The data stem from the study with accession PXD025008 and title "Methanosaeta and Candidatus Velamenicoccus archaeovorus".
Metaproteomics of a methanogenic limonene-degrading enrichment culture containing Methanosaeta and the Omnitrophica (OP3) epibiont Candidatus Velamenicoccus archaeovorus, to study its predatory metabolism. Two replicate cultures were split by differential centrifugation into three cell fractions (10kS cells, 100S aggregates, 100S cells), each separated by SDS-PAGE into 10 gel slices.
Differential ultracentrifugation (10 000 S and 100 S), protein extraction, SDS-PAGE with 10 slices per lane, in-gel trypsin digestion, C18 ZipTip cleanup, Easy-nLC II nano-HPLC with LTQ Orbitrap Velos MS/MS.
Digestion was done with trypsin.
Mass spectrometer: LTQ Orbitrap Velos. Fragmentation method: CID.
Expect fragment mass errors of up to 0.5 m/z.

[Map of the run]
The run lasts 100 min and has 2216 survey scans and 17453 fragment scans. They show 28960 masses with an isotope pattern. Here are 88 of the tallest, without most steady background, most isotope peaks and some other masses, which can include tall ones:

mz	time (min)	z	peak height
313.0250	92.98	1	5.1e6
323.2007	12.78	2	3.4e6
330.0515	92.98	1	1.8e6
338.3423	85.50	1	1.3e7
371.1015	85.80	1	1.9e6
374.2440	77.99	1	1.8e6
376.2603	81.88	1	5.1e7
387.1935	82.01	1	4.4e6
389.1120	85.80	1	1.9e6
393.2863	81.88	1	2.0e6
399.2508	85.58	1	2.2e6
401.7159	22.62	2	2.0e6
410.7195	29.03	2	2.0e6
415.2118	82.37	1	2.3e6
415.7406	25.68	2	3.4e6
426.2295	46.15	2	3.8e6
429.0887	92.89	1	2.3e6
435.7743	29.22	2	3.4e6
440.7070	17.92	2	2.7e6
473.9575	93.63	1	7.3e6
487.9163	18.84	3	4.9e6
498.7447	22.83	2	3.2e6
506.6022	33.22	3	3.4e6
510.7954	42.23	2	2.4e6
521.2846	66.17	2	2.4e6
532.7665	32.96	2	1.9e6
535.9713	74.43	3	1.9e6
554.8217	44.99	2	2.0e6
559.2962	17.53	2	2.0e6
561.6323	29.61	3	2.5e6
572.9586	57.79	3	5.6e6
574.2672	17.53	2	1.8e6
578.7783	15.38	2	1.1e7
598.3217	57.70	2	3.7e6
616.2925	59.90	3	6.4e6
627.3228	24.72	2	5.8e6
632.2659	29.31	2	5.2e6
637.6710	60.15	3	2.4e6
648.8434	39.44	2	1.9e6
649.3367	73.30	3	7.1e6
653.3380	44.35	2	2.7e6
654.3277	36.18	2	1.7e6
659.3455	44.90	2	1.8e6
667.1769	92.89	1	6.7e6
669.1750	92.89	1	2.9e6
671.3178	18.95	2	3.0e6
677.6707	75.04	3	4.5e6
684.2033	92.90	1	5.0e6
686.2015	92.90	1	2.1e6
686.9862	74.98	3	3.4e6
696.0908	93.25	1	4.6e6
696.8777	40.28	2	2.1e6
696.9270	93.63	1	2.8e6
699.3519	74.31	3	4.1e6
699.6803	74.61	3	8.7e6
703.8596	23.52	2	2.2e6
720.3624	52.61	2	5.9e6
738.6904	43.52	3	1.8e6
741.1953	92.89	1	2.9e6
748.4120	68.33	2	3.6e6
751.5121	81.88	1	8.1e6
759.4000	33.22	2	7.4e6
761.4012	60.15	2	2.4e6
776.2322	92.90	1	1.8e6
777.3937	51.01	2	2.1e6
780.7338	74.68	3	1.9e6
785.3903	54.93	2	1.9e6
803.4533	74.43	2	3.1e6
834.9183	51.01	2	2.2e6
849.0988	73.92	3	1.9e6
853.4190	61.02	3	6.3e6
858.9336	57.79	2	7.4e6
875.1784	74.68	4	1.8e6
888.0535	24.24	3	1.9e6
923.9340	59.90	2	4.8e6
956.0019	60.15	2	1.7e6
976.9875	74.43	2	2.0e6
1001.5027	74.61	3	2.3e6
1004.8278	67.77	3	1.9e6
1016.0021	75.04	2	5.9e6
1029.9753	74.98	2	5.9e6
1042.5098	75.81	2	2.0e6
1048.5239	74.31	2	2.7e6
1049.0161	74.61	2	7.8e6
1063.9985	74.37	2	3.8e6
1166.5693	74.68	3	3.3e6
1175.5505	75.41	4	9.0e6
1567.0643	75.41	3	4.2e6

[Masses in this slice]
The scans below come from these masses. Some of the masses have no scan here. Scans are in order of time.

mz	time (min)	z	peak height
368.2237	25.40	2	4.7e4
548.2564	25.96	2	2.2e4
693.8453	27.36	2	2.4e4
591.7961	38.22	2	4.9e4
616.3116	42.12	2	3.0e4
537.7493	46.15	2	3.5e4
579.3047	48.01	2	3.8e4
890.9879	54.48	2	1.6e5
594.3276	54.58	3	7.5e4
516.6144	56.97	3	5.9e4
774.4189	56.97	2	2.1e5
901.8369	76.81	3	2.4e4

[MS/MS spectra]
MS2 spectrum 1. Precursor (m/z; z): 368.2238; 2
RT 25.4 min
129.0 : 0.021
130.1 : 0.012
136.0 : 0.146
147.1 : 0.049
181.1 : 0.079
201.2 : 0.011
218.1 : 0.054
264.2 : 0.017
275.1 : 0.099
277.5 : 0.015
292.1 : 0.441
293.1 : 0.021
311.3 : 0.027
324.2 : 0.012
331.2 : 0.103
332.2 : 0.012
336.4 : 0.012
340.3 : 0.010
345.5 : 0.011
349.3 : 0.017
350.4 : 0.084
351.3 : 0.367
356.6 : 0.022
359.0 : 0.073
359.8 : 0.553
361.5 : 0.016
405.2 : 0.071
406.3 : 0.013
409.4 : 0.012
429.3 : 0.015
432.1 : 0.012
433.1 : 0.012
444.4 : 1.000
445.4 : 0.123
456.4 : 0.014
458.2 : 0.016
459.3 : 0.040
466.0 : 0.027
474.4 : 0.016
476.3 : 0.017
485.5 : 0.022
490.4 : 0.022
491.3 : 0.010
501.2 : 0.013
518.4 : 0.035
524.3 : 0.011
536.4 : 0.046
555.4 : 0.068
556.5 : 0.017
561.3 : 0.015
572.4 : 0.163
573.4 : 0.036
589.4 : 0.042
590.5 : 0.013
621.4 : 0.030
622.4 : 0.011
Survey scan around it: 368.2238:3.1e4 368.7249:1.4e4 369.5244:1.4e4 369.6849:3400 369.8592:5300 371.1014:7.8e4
Peak labels: 147.1 -> y1, 218.1 -> y2, 331.2 -> y3, 444.4 -> y4, 129.0 -> b2, 292.1 -> b3, 405.2 -> b4, 518.4 -> b5, 589.4 -> b6, 275.1 -> b3-NH3, 490.4 -> a5, 136.0 -> Imm-Y, 406.3 -> b4 M+1, 445.4 -> y4 M+1, 590.5 -> b6 M+1
Putative IDs:
- AGYLIAK	0.98

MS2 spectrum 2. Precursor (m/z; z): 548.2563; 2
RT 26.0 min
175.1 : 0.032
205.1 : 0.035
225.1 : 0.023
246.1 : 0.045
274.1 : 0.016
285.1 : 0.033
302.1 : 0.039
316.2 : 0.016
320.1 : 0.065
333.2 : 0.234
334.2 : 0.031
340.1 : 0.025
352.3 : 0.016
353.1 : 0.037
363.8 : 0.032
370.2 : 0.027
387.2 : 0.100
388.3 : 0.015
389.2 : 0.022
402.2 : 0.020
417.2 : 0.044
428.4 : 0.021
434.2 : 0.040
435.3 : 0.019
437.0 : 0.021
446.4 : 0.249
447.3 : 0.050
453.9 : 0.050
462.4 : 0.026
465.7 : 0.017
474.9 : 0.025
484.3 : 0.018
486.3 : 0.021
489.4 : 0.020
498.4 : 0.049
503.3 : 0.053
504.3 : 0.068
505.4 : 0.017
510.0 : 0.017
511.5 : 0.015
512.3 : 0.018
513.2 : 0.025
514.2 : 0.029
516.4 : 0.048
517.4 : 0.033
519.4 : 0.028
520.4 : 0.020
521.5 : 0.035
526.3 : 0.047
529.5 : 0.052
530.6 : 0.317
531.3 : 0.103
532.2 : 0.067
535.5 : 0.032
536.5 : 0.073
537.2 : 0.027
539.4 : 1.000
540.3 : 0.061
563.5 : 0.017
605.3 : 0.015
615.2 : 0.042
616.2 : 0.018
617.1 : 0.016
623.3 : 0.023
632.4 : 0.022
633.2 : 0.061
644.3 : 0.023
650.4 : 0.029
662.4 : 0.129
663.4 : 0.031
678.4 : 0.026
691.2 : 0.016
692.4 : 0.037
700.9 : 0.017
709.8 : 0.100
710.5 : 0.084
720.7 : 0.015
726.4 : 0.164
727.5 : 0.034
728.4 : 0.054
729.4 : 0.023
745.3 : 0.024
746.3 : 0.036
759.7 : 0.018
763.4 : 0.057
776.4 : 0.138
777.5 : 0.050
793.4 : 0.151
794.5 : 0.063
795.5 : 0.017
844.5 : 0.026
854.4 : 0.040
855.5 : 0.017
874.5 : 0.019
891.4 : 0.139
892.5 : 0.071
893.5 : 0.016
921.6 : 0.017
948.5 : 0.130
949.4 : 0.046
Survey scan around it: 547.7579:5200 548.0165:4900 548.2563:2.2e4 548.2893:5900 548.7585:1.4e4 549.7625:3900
Peak labels: 175.1 -> y1, 246.1 -> y2, 333.2 -> y3, 662.4 -> y6, 776.4 -> y7, 891.4 -> y8, 948.5 -> y9, 205.1 -> b2, 320.1 -> b3, 434.2 -> b4, 650.4 -> b6, 763.4 -> b7, 644.3 -> y6-H2O, 302.1 -> b3-H2O, 417.2 -> b4-NH3, 531.3 -> b5-H2O, 632.4 -> b6-H2O, 633.2 -> b6-NH3, 745.3 -> b7-H2O, 746.3 -> b7-NH3, 446.4 -> y4 or y8^2, 539.4 -> prec-H2O^2, 663.4 -> y6 M+1, 777.5 -> y7 M+1, 892.5 -> y8 M+1, 949.4 -> y9 M+1
Putative IDs:
- FGDNDTLSAR	0.99

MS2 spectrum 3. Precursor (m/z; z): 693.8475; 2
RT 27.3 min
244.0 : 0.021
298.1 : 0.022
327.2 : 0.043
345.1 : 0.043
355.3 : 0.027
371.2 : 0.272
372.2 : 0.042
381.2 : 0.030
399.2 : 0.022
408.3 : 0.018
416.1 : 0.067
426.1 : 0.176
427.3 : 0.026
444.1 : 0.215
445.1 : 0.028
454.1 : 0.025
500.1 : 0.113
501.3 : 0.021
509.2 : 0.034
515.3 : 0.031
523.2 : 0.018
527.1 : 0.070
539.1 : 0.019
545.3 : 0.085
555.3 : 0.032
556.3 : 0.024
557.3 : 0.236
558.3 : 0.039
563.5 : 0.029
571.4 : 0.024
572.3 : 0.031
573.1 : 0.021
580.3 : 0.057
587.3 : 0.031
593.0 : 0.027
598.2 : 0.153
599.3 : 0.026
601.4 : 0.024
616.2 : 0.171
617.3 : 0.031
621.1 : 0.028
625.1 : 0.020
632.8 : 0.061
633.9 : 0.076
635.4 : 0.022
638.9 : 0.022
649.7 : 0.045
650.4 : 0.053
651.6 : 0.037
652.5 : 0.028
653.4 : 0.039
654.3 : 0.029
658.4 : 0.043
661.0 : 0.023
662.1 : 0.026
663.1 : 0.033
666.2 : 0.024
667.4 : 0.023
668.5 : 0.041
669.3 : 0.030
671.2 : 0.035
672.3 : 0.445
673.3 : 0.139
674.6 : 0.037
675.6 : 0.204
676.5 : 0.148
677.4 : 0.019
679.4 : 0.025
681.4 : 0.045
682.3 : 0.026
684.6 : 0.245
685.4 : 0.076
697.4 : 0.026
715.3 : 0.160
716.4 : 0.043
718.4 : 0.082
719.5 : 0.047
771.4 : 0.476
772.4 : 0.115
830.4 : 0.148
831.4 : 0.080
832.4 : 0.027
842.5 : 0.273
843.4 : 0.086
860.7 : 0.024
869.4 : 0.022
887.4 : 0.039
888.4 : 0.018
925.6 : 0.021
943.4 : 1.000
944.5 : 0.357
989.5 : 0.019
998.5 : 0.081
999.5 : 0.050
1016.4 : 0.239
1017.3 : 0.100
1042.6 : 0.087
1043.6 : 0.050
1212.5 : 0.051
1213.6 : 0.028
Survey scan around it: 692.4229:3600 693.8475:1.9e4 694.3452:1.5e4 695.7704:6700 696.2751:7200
Peak labels: 371.2 -> y3, 500.1 -> y4, 557.3 -> y5, 672.3 -> y6, 771.4 -> y7, 842.5 -> y8, 943.4 -> y9, 1042.6 -> y10, 345.1 -> b4, 444.1 -> b5, 545.3 -> b6, 616.2 -> b7, 715.3 -> b8, 830.4 -> b9, 887.4 -> b10, 1016.4 -> b11, 1212.5 -> b13, 327.2 -> b4-H2O, 426.1 -> b5-H2O, 598.2 -> b7-H2O, 697.4 -> b8-H2O, 869.4 -> b10-H2O, 998.5 -> b11-H2O, 416.1 -> a5, 684.6 -> prec-H2O^2, 372.2 -> y3 M+1, 427.3 -> b5-H2O M+1, 445.1 -> b5 M+1, 501.3 -> y4 M+1, 558.3 -> y5 M+1, 599.3 -> b7-H2O M+1, 617.3 -> b7 M+1, 673.3 -> y6 M+1, 716.4 -> b8 M+1, 772.4 -> y7 M+1, 831.4 -> b9 M+1, 843.4 -> y8 M+1, 888.4 -> b10 M+1, 944.5 -> y9 M+1, 999.5 -> b11-H2O M+1, 1017.3 -> b11 M+1, 1043.6 -> y10 M+1, 1213.6 -> b13 M+1
Putative IDs:
- AGDTVTAVDGEPVR	0.99

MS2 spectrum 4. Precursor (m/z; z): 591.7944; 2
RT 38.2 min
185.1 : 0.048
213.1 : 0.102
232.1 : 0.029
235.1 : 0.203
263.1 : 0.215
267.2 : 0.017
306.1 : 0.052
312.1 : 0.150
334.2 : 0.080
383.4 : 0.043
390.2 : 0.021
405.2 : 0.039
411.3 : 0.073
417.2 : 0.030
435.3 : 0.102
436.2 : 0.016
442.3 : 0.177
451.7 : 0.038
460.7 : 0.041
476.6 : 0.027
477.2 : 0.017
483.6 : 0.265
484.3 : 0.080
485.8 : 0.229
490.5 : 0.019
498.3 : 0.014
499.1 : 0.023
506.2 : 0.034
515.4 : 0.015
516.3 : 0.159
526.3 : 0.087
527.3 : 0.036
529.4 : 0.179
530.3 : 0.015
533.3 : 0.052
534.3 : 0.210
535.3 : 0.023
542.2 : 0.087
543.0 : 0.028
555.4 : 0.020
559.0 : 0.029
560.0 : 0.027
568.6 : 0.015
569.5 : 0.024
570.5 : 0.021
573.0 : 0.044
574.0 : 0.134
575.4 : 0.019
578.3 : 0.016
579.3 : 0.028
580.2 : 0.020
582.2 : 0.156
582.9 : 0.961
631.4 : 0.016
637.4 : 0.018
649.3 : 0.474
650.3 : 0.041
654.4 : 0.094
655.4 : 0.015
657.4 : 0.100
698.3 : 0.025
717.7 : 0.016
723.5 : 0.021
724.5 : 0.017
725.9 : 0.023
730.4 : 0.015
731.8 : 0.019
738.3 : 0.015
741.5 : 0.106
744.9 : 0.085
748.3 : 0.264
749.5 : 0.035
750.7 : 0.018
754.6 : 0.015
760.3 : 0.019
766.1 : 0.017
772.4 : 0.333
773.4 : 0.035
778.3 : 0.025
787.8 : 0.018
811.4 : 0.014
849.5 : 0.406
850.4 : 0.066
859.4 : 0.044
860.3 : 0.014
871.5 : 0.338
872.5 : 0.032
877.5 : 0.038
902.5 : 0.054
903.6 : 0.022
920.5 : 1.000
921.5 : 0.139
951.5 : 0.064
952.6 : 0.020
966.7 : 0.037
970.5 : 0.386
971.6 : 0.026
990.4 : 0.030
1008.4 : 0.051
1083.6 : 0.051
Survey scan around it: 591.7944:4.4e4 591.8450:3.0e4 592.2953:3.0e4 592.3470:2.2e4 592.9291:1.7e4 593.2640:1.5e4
Peak labels: 405.2 -> y3, 649.3 -> y5, 748.3 -> y6, 849.5 -> y7, 920.5 -> y8, 1083.6 -> y9, 542.2 -> y9^2, 263.1 -> b2, 334.2 -> b3, 435.3 -> b4, 778.3 -> b7, 877.5 -> b8, 1008.4 -> b9, 902.5 -> y8-H2O, 417.2 -> b4-H2O, 859.4 -> b8-H2O, 990.4 -> b9-H2O, 235.1 -> a2, 516.3 -> b5-H2O or y4-H2O, 534.3 -> y4 or b5, 582.9 -> prec-H2O^2, 436.2 -> b4 M+1, 650.3 -> y5 M+1, 749.5 -> y6 M+1, 850.4 -> y7 M+1, 860.3 -> b8-H2O M+1, 903.6 -> y8-H2O M+1, 921.5 -> y8 M+1
Putative IDs:
- VYATVDEVMR	0.99

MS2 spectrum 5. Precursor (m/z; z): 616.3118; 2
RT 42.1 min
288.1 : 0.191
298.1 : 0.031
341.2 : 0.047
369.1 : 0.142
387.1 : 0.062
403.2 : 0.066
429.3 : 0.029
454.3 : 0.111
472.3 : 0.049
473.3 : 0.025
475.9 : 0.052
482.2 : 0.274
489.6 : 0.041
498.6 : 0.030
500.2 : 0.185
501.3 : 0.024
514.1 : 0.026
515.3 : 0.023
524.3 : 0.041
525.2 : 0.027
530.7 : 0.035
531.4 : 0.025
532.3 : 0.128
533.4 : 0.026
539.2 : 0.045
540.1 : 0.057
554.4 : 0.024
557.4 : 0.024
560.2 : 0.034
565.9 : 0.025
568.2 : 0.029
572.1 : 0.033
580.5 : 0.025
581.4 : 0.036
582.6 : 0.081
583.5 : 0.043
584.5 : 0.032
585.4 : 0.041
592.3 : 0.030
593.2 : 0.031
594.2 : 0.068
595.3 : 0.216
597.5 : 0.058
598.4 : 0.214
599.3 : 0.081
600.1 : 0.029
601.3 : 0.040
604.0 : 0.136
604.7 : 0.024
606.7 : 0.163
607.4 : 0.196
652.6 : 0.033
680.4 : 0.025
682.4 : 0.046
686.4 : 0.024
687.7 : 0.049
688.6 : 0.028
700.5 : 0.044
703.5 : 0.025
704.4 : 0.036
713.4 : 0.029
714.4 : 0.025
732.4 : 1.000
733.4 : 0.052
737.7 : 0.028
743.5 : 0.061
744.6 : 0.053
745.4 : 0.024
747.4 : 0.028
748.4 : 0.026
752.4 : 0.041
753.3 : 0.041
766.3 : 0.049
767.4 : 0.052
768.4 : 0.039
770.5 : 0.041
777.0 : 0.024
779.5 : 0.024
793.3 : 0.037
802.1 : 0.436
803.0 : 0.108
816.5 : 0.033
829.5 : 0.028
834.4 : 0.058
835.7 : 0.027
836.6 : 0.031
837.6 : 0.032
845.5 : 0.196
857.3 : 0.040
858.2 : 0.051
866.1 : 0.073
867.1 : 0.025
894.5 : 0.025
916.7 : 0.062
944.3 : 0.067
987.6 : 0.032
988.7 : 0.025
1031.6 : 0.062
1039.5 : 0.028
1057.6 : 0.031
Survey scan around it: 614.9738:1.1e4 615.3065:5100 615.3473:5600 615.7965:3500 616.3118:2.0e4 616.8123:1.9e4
Peak labels: 403.2 -> y3, 532.3 -> y4, 732.4 -> y6, 845.5 -> y7, 387.1 -> b4, 500.2 -> b5, 1057.6 -> b10, 601.3 -> y5-H2O, 298.1 -> b3-H2O, 369.1 -> b4-H2O, 482.2 -> b5-H2O, 595.3 -> b6-H2O, 682.4 -> b7-H2O, 1039.5 -> b10-H2O, 288.1 -> a3 or y2, 607.4 -> prec-H2O^2, 501.3 -> b5 M+1, 533.4 -> y4 M+1, 733.4 -> y6 M+1
Putative IDs:
- EADAILSEDIR	0.99

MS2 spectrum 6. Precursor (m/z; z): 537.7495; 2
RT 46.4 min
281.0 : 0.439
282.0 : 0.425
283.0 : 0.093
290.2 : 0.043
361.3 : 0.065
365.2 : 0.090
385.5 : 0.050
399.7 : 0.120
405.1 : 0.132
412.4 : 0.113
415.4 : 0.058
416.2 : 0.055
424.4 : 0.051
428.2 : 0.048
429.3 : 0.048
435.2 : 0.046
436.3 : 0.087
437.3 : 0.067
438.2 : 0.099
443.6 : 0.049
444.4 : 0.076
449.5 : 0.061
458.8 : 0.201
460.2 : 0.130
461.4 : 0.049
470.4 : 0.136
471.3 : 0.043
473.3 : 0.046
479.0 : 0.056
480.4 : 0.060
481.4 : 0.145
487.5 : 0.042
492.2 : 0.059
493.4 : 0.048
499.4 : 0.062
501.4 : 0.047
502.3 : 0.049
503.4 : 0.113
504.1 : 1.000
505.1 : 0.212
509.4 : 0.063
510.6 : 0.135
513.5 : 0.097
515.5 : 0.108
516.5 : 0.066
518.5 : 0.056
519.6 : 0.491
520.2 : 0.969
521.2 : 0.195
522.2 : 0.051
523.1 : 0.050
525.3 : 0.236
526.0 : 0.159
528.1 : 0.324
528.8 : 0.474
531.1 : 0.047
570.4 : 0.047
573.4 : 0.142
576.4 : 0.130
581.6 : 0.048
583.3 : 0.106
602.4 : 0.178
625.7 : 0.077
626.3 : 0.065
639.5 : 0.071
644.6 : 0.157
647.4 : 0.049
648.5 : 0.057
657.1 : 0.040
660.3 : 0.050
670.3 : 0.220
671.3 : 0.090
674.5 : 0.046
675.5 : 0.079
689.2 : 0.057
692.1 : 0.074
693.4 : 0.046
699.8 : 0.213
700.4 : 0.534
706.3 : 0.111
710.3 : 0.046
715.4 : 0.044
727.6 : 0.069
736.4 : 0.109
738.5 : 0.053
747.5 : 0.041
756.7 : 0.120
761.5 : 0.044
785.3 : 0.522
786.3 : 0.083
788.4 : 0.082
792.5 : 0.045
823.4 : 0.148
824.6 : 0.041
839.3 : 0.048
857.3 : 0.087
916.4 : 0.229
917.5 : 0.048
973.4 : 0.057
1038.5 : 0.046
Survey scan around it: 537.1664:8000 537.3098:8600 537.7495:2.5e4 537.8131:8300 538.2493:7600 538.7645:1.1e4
Peak labels: 365.2 -> y3, 436.3 -> y4, 583.3 -> y5, 670.3 -> y6, 785.3 -> y7, 916.4 -> y8, 458.8 -> y8^2, 973.4 -> y9, 290.2 -> b3, 405.1 -> b4, 492.2 -> b5, 710.3 -> b7, 857.3 -> b8, 839.3 -> b8-H2O, 528.8 -> prec-H2O^2, 671.3 -> y6 M+1, 786.3 -> y7 M+1, 917.5 -> y8 M+1
Putative IDs:
- TGMDSFAFAK	0.99

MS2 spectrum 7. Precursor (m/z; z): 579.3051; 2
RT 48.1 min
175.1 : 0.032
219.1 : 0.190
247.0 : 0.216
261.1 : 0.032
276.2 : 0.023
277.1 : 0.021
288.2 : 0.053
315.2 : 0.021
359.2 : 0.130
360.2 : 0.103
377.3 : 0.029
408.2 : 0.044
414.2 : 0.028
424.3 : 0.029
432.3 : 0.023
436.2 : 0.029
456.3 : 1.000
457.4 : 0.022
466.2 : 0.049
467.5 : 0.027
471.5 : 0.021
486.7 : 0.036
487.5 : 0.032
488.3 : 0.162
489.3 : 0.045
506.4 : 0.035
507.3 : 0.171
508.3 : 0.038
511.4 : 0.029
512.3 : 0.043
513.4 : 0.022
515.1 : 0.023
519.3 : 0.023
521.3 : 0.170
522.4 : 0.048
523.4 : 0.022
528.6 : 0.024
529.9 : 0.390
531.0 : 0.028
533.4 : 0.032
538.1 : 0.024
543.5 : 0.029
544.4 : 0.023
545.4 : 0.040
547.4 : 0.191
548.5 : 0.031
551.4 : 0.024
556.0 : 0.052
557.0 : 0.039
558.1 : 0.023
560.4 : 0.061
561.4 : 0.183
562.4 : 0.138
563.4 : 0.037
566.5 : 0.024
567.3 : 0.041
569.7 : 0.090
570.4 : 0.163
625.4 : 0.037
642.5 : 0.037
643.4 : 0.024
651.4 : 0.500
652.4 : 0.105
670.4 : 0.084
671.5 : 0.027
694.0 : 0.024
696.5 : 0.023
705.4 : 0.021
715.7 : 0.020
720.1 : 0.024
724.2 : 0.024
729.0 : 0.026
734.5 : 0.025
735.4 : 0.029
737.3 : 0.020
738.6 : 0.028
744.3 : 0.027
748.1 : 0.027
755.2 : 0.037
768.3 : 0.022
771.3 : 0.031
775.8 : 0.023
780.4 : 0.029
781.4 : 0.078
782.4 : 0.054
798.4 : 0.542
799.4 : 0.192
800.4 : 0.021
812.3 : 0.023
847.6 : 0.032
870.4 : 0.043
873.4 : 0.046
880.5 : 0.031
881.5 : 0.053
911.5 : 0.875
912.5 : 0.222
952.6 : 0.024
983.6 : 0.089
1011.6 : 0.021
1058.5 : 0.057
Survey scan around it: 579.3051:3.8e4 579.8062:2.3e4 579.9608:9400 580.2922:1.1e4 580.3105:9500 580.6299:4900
Peak labels: 175.1 -> y1, 288.2 -> y2, 359.2 -> y3, 488.3 -> y4, 651.4 -> y5, 798.4 -> y6, 911.5 -> y7, 456.3 -> y7^2, 1058.5 -> y8, 529.9 -> y8^2, 247.0 -> b2, 360.2 -> b3, 507.3 -> b4, 670.4 -> b5, 799.4 -> b6, 870.4 -> b7, 983.6 -> b8, 780.4 -> y6-H2O, 219.1 -> a2, 570.4 -> prec-H2O^2, 508.3 -> b4 M+1, 671.5 -> b5 M+1, 800.4 -> b6 M+1, 912.5 -> y7 M+1
Putative IDs:
- VFLM[Oxidation]YEALR	0.99

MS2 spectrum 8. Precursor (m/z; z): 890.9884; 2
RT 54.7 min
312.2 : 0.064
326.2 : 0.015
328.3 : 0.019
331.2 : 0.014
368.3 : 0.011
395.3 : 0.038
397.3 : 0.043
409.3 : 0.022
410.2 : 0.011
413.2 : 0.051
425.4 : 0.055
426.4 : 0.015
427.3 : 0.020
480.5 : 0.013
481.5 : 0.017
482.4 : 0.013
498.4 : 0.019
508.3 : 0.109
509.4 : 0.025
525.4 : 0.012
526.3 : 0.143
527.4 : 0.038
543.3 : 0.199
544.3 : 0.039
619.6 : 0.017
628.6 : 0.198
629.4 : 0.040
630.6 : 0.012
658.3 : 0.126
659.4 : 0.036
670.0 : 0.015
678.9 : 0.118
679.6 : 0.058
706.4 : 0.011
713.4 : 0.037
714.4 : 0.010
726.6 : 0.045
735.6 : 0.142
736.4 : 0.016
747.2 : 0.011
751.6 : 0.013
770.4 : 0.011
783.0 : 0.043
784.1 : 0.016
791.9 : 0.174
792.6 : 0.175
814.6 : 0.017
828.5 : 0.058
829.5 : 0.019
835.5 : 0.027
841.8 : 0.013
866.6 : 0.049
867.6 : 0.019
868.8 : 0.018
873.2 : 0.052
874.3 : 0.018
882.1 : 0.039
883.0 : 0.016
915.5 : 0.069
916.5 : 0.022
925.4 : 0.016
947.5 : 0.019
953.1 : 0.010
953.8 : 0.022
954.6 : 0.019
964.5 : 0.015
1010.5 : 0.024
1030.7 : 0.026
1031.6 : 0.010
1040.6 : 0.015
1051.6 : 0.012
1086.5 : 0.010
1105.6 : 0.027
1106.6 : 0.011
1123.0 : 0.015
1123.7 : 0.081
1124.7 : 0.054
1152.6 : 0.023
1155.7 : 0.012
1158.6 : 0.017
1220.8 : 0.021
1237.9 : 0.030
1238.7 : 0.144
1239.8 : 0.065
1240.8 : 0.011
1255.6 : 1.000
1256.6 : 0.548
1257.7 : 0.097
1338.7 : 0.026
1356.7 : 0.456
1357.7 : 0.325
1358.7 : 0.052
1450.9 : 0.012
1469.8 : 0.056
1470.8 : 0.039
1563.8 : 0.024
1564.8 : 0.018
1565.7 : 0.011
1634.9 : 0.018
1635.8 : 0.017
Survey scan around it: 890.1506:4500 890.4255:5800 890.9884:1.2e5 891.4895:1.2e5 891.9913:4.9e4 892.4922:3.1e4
Peak labels: 543.3 -> y5, 658.3 -> y6, 828.5 -> y8, 915.5 -> y9, 1030.7 -> y10, 1255.6 -> y12, 628.6 -> y12^2, 1356.7 -> y13, 678.9 -> y13^2, 1469.8 -> y14, 735.6 -> y14^2, 791.9 -> y15^2, 312.2 -> b3, 425.4 -> b4, 526.3 -> b5, 866.6 -> b8, 1010.5 -> b10, 1123.7 -> b11, 1238.7 -> b12, 1563.8 -> b15, 1338.7 -> y13-H2O, 508.3 -> b5-H2O, 1105.6 -> b11-H2O, 397.3 -> a4, 882.1 -> prec-H2O^2, 426.4 -> b4 M+1, 509.4 -> b5-H2O M+1, 527.4 -> b5 M+1, 544.3 -> y5 M+1, 659.4 -> y6 M+1, 829.5 -> y8 M+1, 867.6 -> b8 M+1, 916.5 -> y9 M+1, 1031.6 -> y10 M+1, 1124.7 -> b11 M+1, 1239.8 -> b12 M+1, 1256.6 -> y12 M+1, 1357.7 -> y13 M+1, 1470.8 -> y14 M+1
Putative IDs:
- VVLITPQDSGIDPDLAK	0.99

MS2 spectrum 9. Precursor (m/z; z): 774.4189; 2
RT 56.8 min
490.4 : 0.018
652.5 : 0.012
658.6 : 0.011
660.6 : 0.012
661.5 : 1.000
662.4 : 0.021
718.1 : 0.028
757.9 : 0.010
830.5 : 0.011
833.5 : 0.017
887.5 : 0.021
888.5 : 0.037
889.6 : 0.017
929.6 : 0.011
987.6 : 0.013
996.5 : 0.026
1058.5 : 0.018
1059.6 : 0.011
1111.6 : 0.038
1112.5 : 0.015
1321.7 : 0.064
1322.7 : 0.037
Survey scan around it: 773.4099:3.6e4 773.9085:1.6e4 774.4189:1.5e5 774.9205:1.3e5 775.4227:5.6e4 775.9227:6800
Peak labels: 490.4 -> y4, 996.5 -> y8, 1111.6 -> y9, 1321.7 -> y11, 661.5 -> y11^2, 718.1 -> y12^2, 830.5 -> b7, 1112.5 -> y9 M+1, 1322.7 -> y11 M+1
Putative IDs:
- ILPIDYDEVTITR	0.99

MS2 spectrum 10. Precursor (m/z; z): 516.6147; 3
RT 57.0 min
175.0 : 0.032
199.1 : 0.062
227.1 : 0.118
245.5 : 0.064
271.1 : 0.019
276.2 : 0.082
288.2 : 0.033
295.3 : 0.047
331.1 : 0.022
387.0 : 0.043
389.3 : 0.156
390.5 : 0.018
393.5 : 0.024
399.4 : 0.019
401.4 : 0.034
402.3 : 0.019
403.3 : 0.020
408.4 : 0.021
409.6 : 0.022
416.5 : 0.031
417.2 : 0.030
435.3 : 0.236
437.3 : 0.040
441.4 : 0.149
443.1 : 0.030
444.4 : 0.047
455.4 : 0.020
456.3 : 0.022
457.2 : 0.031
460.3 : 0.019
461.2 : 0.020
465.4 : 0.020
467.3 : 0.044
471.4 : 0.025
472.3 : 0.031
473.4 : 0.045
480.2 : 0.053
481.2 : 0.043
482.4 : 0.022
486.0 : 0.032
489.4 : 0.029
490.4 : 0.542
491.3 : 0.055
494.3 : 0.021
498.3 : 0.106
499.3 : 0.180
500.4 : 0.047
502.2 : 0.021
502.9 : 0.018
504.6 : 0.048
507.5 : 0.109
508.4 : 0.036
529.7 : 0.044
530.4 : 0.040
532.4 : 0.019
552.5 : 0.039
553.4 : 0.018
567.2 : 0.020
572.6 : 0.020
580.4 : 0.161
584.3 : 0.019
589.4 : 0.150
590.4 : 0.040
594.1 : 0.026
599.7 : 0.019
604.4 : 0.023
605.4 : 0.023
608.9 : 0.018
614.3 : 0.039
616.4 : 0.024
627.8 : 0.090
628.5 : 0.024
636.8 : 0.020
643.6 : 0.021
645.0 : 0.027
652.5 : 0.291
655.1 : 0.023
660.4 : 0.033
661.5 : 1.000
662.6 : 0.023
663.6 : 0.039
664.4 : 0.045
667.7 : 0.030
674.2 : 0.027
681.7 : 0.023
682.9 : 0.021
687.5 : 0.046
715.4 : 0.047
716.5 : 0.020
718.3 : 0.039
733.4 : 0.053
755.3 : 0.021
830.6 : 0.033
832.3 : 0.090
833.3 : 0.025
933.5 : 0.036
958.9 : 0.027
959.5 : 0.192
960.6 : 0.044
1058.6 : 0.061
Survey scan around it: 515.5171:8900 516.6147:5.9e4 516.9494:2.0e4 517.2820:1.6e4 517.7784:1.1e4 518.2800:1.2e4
Peak labels: 276.2 -> y2, 389.3 -> y3, 490.4 -> y4, 589.4 -> y5, 499.3 -> y8^2, 661.5 -> y11^2, 227.1 -> b2, 437.3 -> b4, 715.4 -> b6, 959.5 -> b8, 1058.6 -> b9, 580.4 -> b10^2, 472.3 -> y4-H2O, 473.4 -> y4-NH3, 652.5 -> y11-H2O^2, 627.8 -> b11-H2O^2, 390.5 -> y3 M+1, 491.3 -> y4 M+1, 590.4 -> y5 M+1, 716.5 -> b6 M+1, 960.6 -> b8 M+1
Putative IDs:
- ILPIDYDEVTITR	0.99

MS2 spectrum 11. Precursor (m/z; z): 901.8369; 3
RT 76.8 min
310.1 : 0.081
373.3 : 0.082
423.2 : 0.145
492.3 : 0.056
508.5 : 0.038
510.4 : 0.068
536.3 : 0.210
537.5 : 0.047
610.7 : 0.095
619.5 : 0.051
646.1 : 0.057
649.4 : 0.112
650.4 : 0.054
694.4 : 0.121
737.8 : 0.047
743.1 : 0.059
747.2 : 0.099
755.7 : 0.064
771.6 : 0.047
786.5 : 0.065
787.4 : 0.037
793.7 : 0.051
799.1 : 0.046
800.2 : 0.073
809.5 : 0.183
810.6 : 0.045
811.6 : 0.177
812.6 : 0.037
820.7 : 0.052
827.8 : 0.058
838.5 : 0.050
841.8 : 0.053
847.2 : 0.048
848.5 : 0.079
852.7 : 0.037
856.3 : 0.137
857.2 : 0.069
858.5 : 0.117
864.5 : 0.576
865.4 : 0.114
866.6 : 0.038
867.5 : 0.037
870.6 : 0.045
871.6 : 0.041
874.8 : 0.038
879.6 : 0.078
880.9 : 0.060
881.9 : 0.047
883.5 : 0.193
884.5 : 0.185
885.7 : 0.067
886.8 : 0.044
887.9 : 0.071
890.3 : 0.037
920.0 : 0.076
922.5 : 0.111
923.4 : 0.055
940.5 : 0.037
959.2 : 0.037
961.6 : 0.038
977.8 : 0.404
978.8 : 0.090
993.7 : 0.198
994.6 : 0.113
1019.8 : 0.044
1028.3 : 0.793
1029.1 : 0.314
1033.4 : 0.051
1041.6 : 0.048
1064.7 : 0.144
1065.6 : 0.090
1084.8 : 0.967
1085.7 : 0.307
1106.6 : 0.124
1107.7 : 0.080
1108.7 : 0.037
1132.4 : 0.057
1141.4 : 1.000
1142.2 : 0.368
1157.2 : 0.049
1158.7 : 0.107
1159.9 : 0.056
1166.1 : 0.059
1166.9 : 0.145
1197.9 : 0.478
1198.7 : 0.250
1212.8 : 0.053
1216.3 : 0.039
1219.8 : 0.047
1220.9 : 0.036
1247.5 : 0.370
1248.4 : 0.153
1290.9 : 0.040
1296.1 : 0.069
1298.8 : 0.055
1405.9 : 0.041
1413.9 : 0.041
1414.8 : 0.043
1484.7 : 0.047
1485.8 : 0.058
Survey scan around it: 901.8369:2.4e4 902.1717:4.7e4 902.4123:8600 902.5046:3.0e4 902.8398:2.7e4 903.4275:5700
Peak labels: 373.3 -> y3, 510.4 -> y4, 694.4 -> y6, 809.5 -> y7, 922.5 -> y8, 1064.7 -> y10, 1298.8 -> y12, 1484.7 -> y14, 743.1 -> y14^2, 920.0 -> y17^2, 977.8 -> y18^2, 1028.3 -> y19^2, 1084.8 -> y20^2, 1141.4 -> y21^2, 1197.9 -> y22^2, 1247.5 -> y23^2, 864.5 -> y24^3, 310.1 -> b3, 423.2 -> b4, 536.3 -> b5, 649.4 -> b6, 1106.6 -> b10, 1219.8 -> b11, 1290.9 -> b12, 1405.9 -> b13, 747.2 -> b14^2, 492.3 -> y4-H2O, 811.6 -> b15-H2O^2, 856.3 -> b16^2 or y16^2, 993.7 -> b9 or y9, 537.5 -> b5 M+1, 650.4 -> b6 M+1, 810.6 -> y7 M+1, 923.4 -> y8 M+1, 1065.6 -> y10 M+1, 1107.7 -> b10 M+1, 1220.9 -> b11 M+1
Putative IDs:
- IPVIILTDQLLADSFAAIDALHPEK	0.99

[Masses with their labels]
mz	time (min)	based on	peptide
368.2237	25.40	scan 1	AGYLIAK
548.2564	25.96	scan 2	FGDNDTLSAR
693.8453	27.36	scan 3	AGDTVTAVDGEPVR
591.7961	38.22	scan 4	VYATVDEVMR
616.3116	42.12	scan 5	EADAILSEDIR
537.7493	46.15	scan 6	TGMDSFAFAK
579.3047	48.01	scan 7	VFLM[Oxidation]YEALR
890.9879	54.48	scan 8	VVLITPQDSGIDPDLAK
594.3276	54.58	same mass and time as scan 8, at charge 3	VVLITPQDSGIDPDLAK
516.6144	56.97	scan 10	ILPIDYDEVTITR
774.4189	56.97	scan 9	ILPIDYDEVTITR
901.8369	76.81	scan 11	IPVIILTDQLLADSFAAIDALHPEK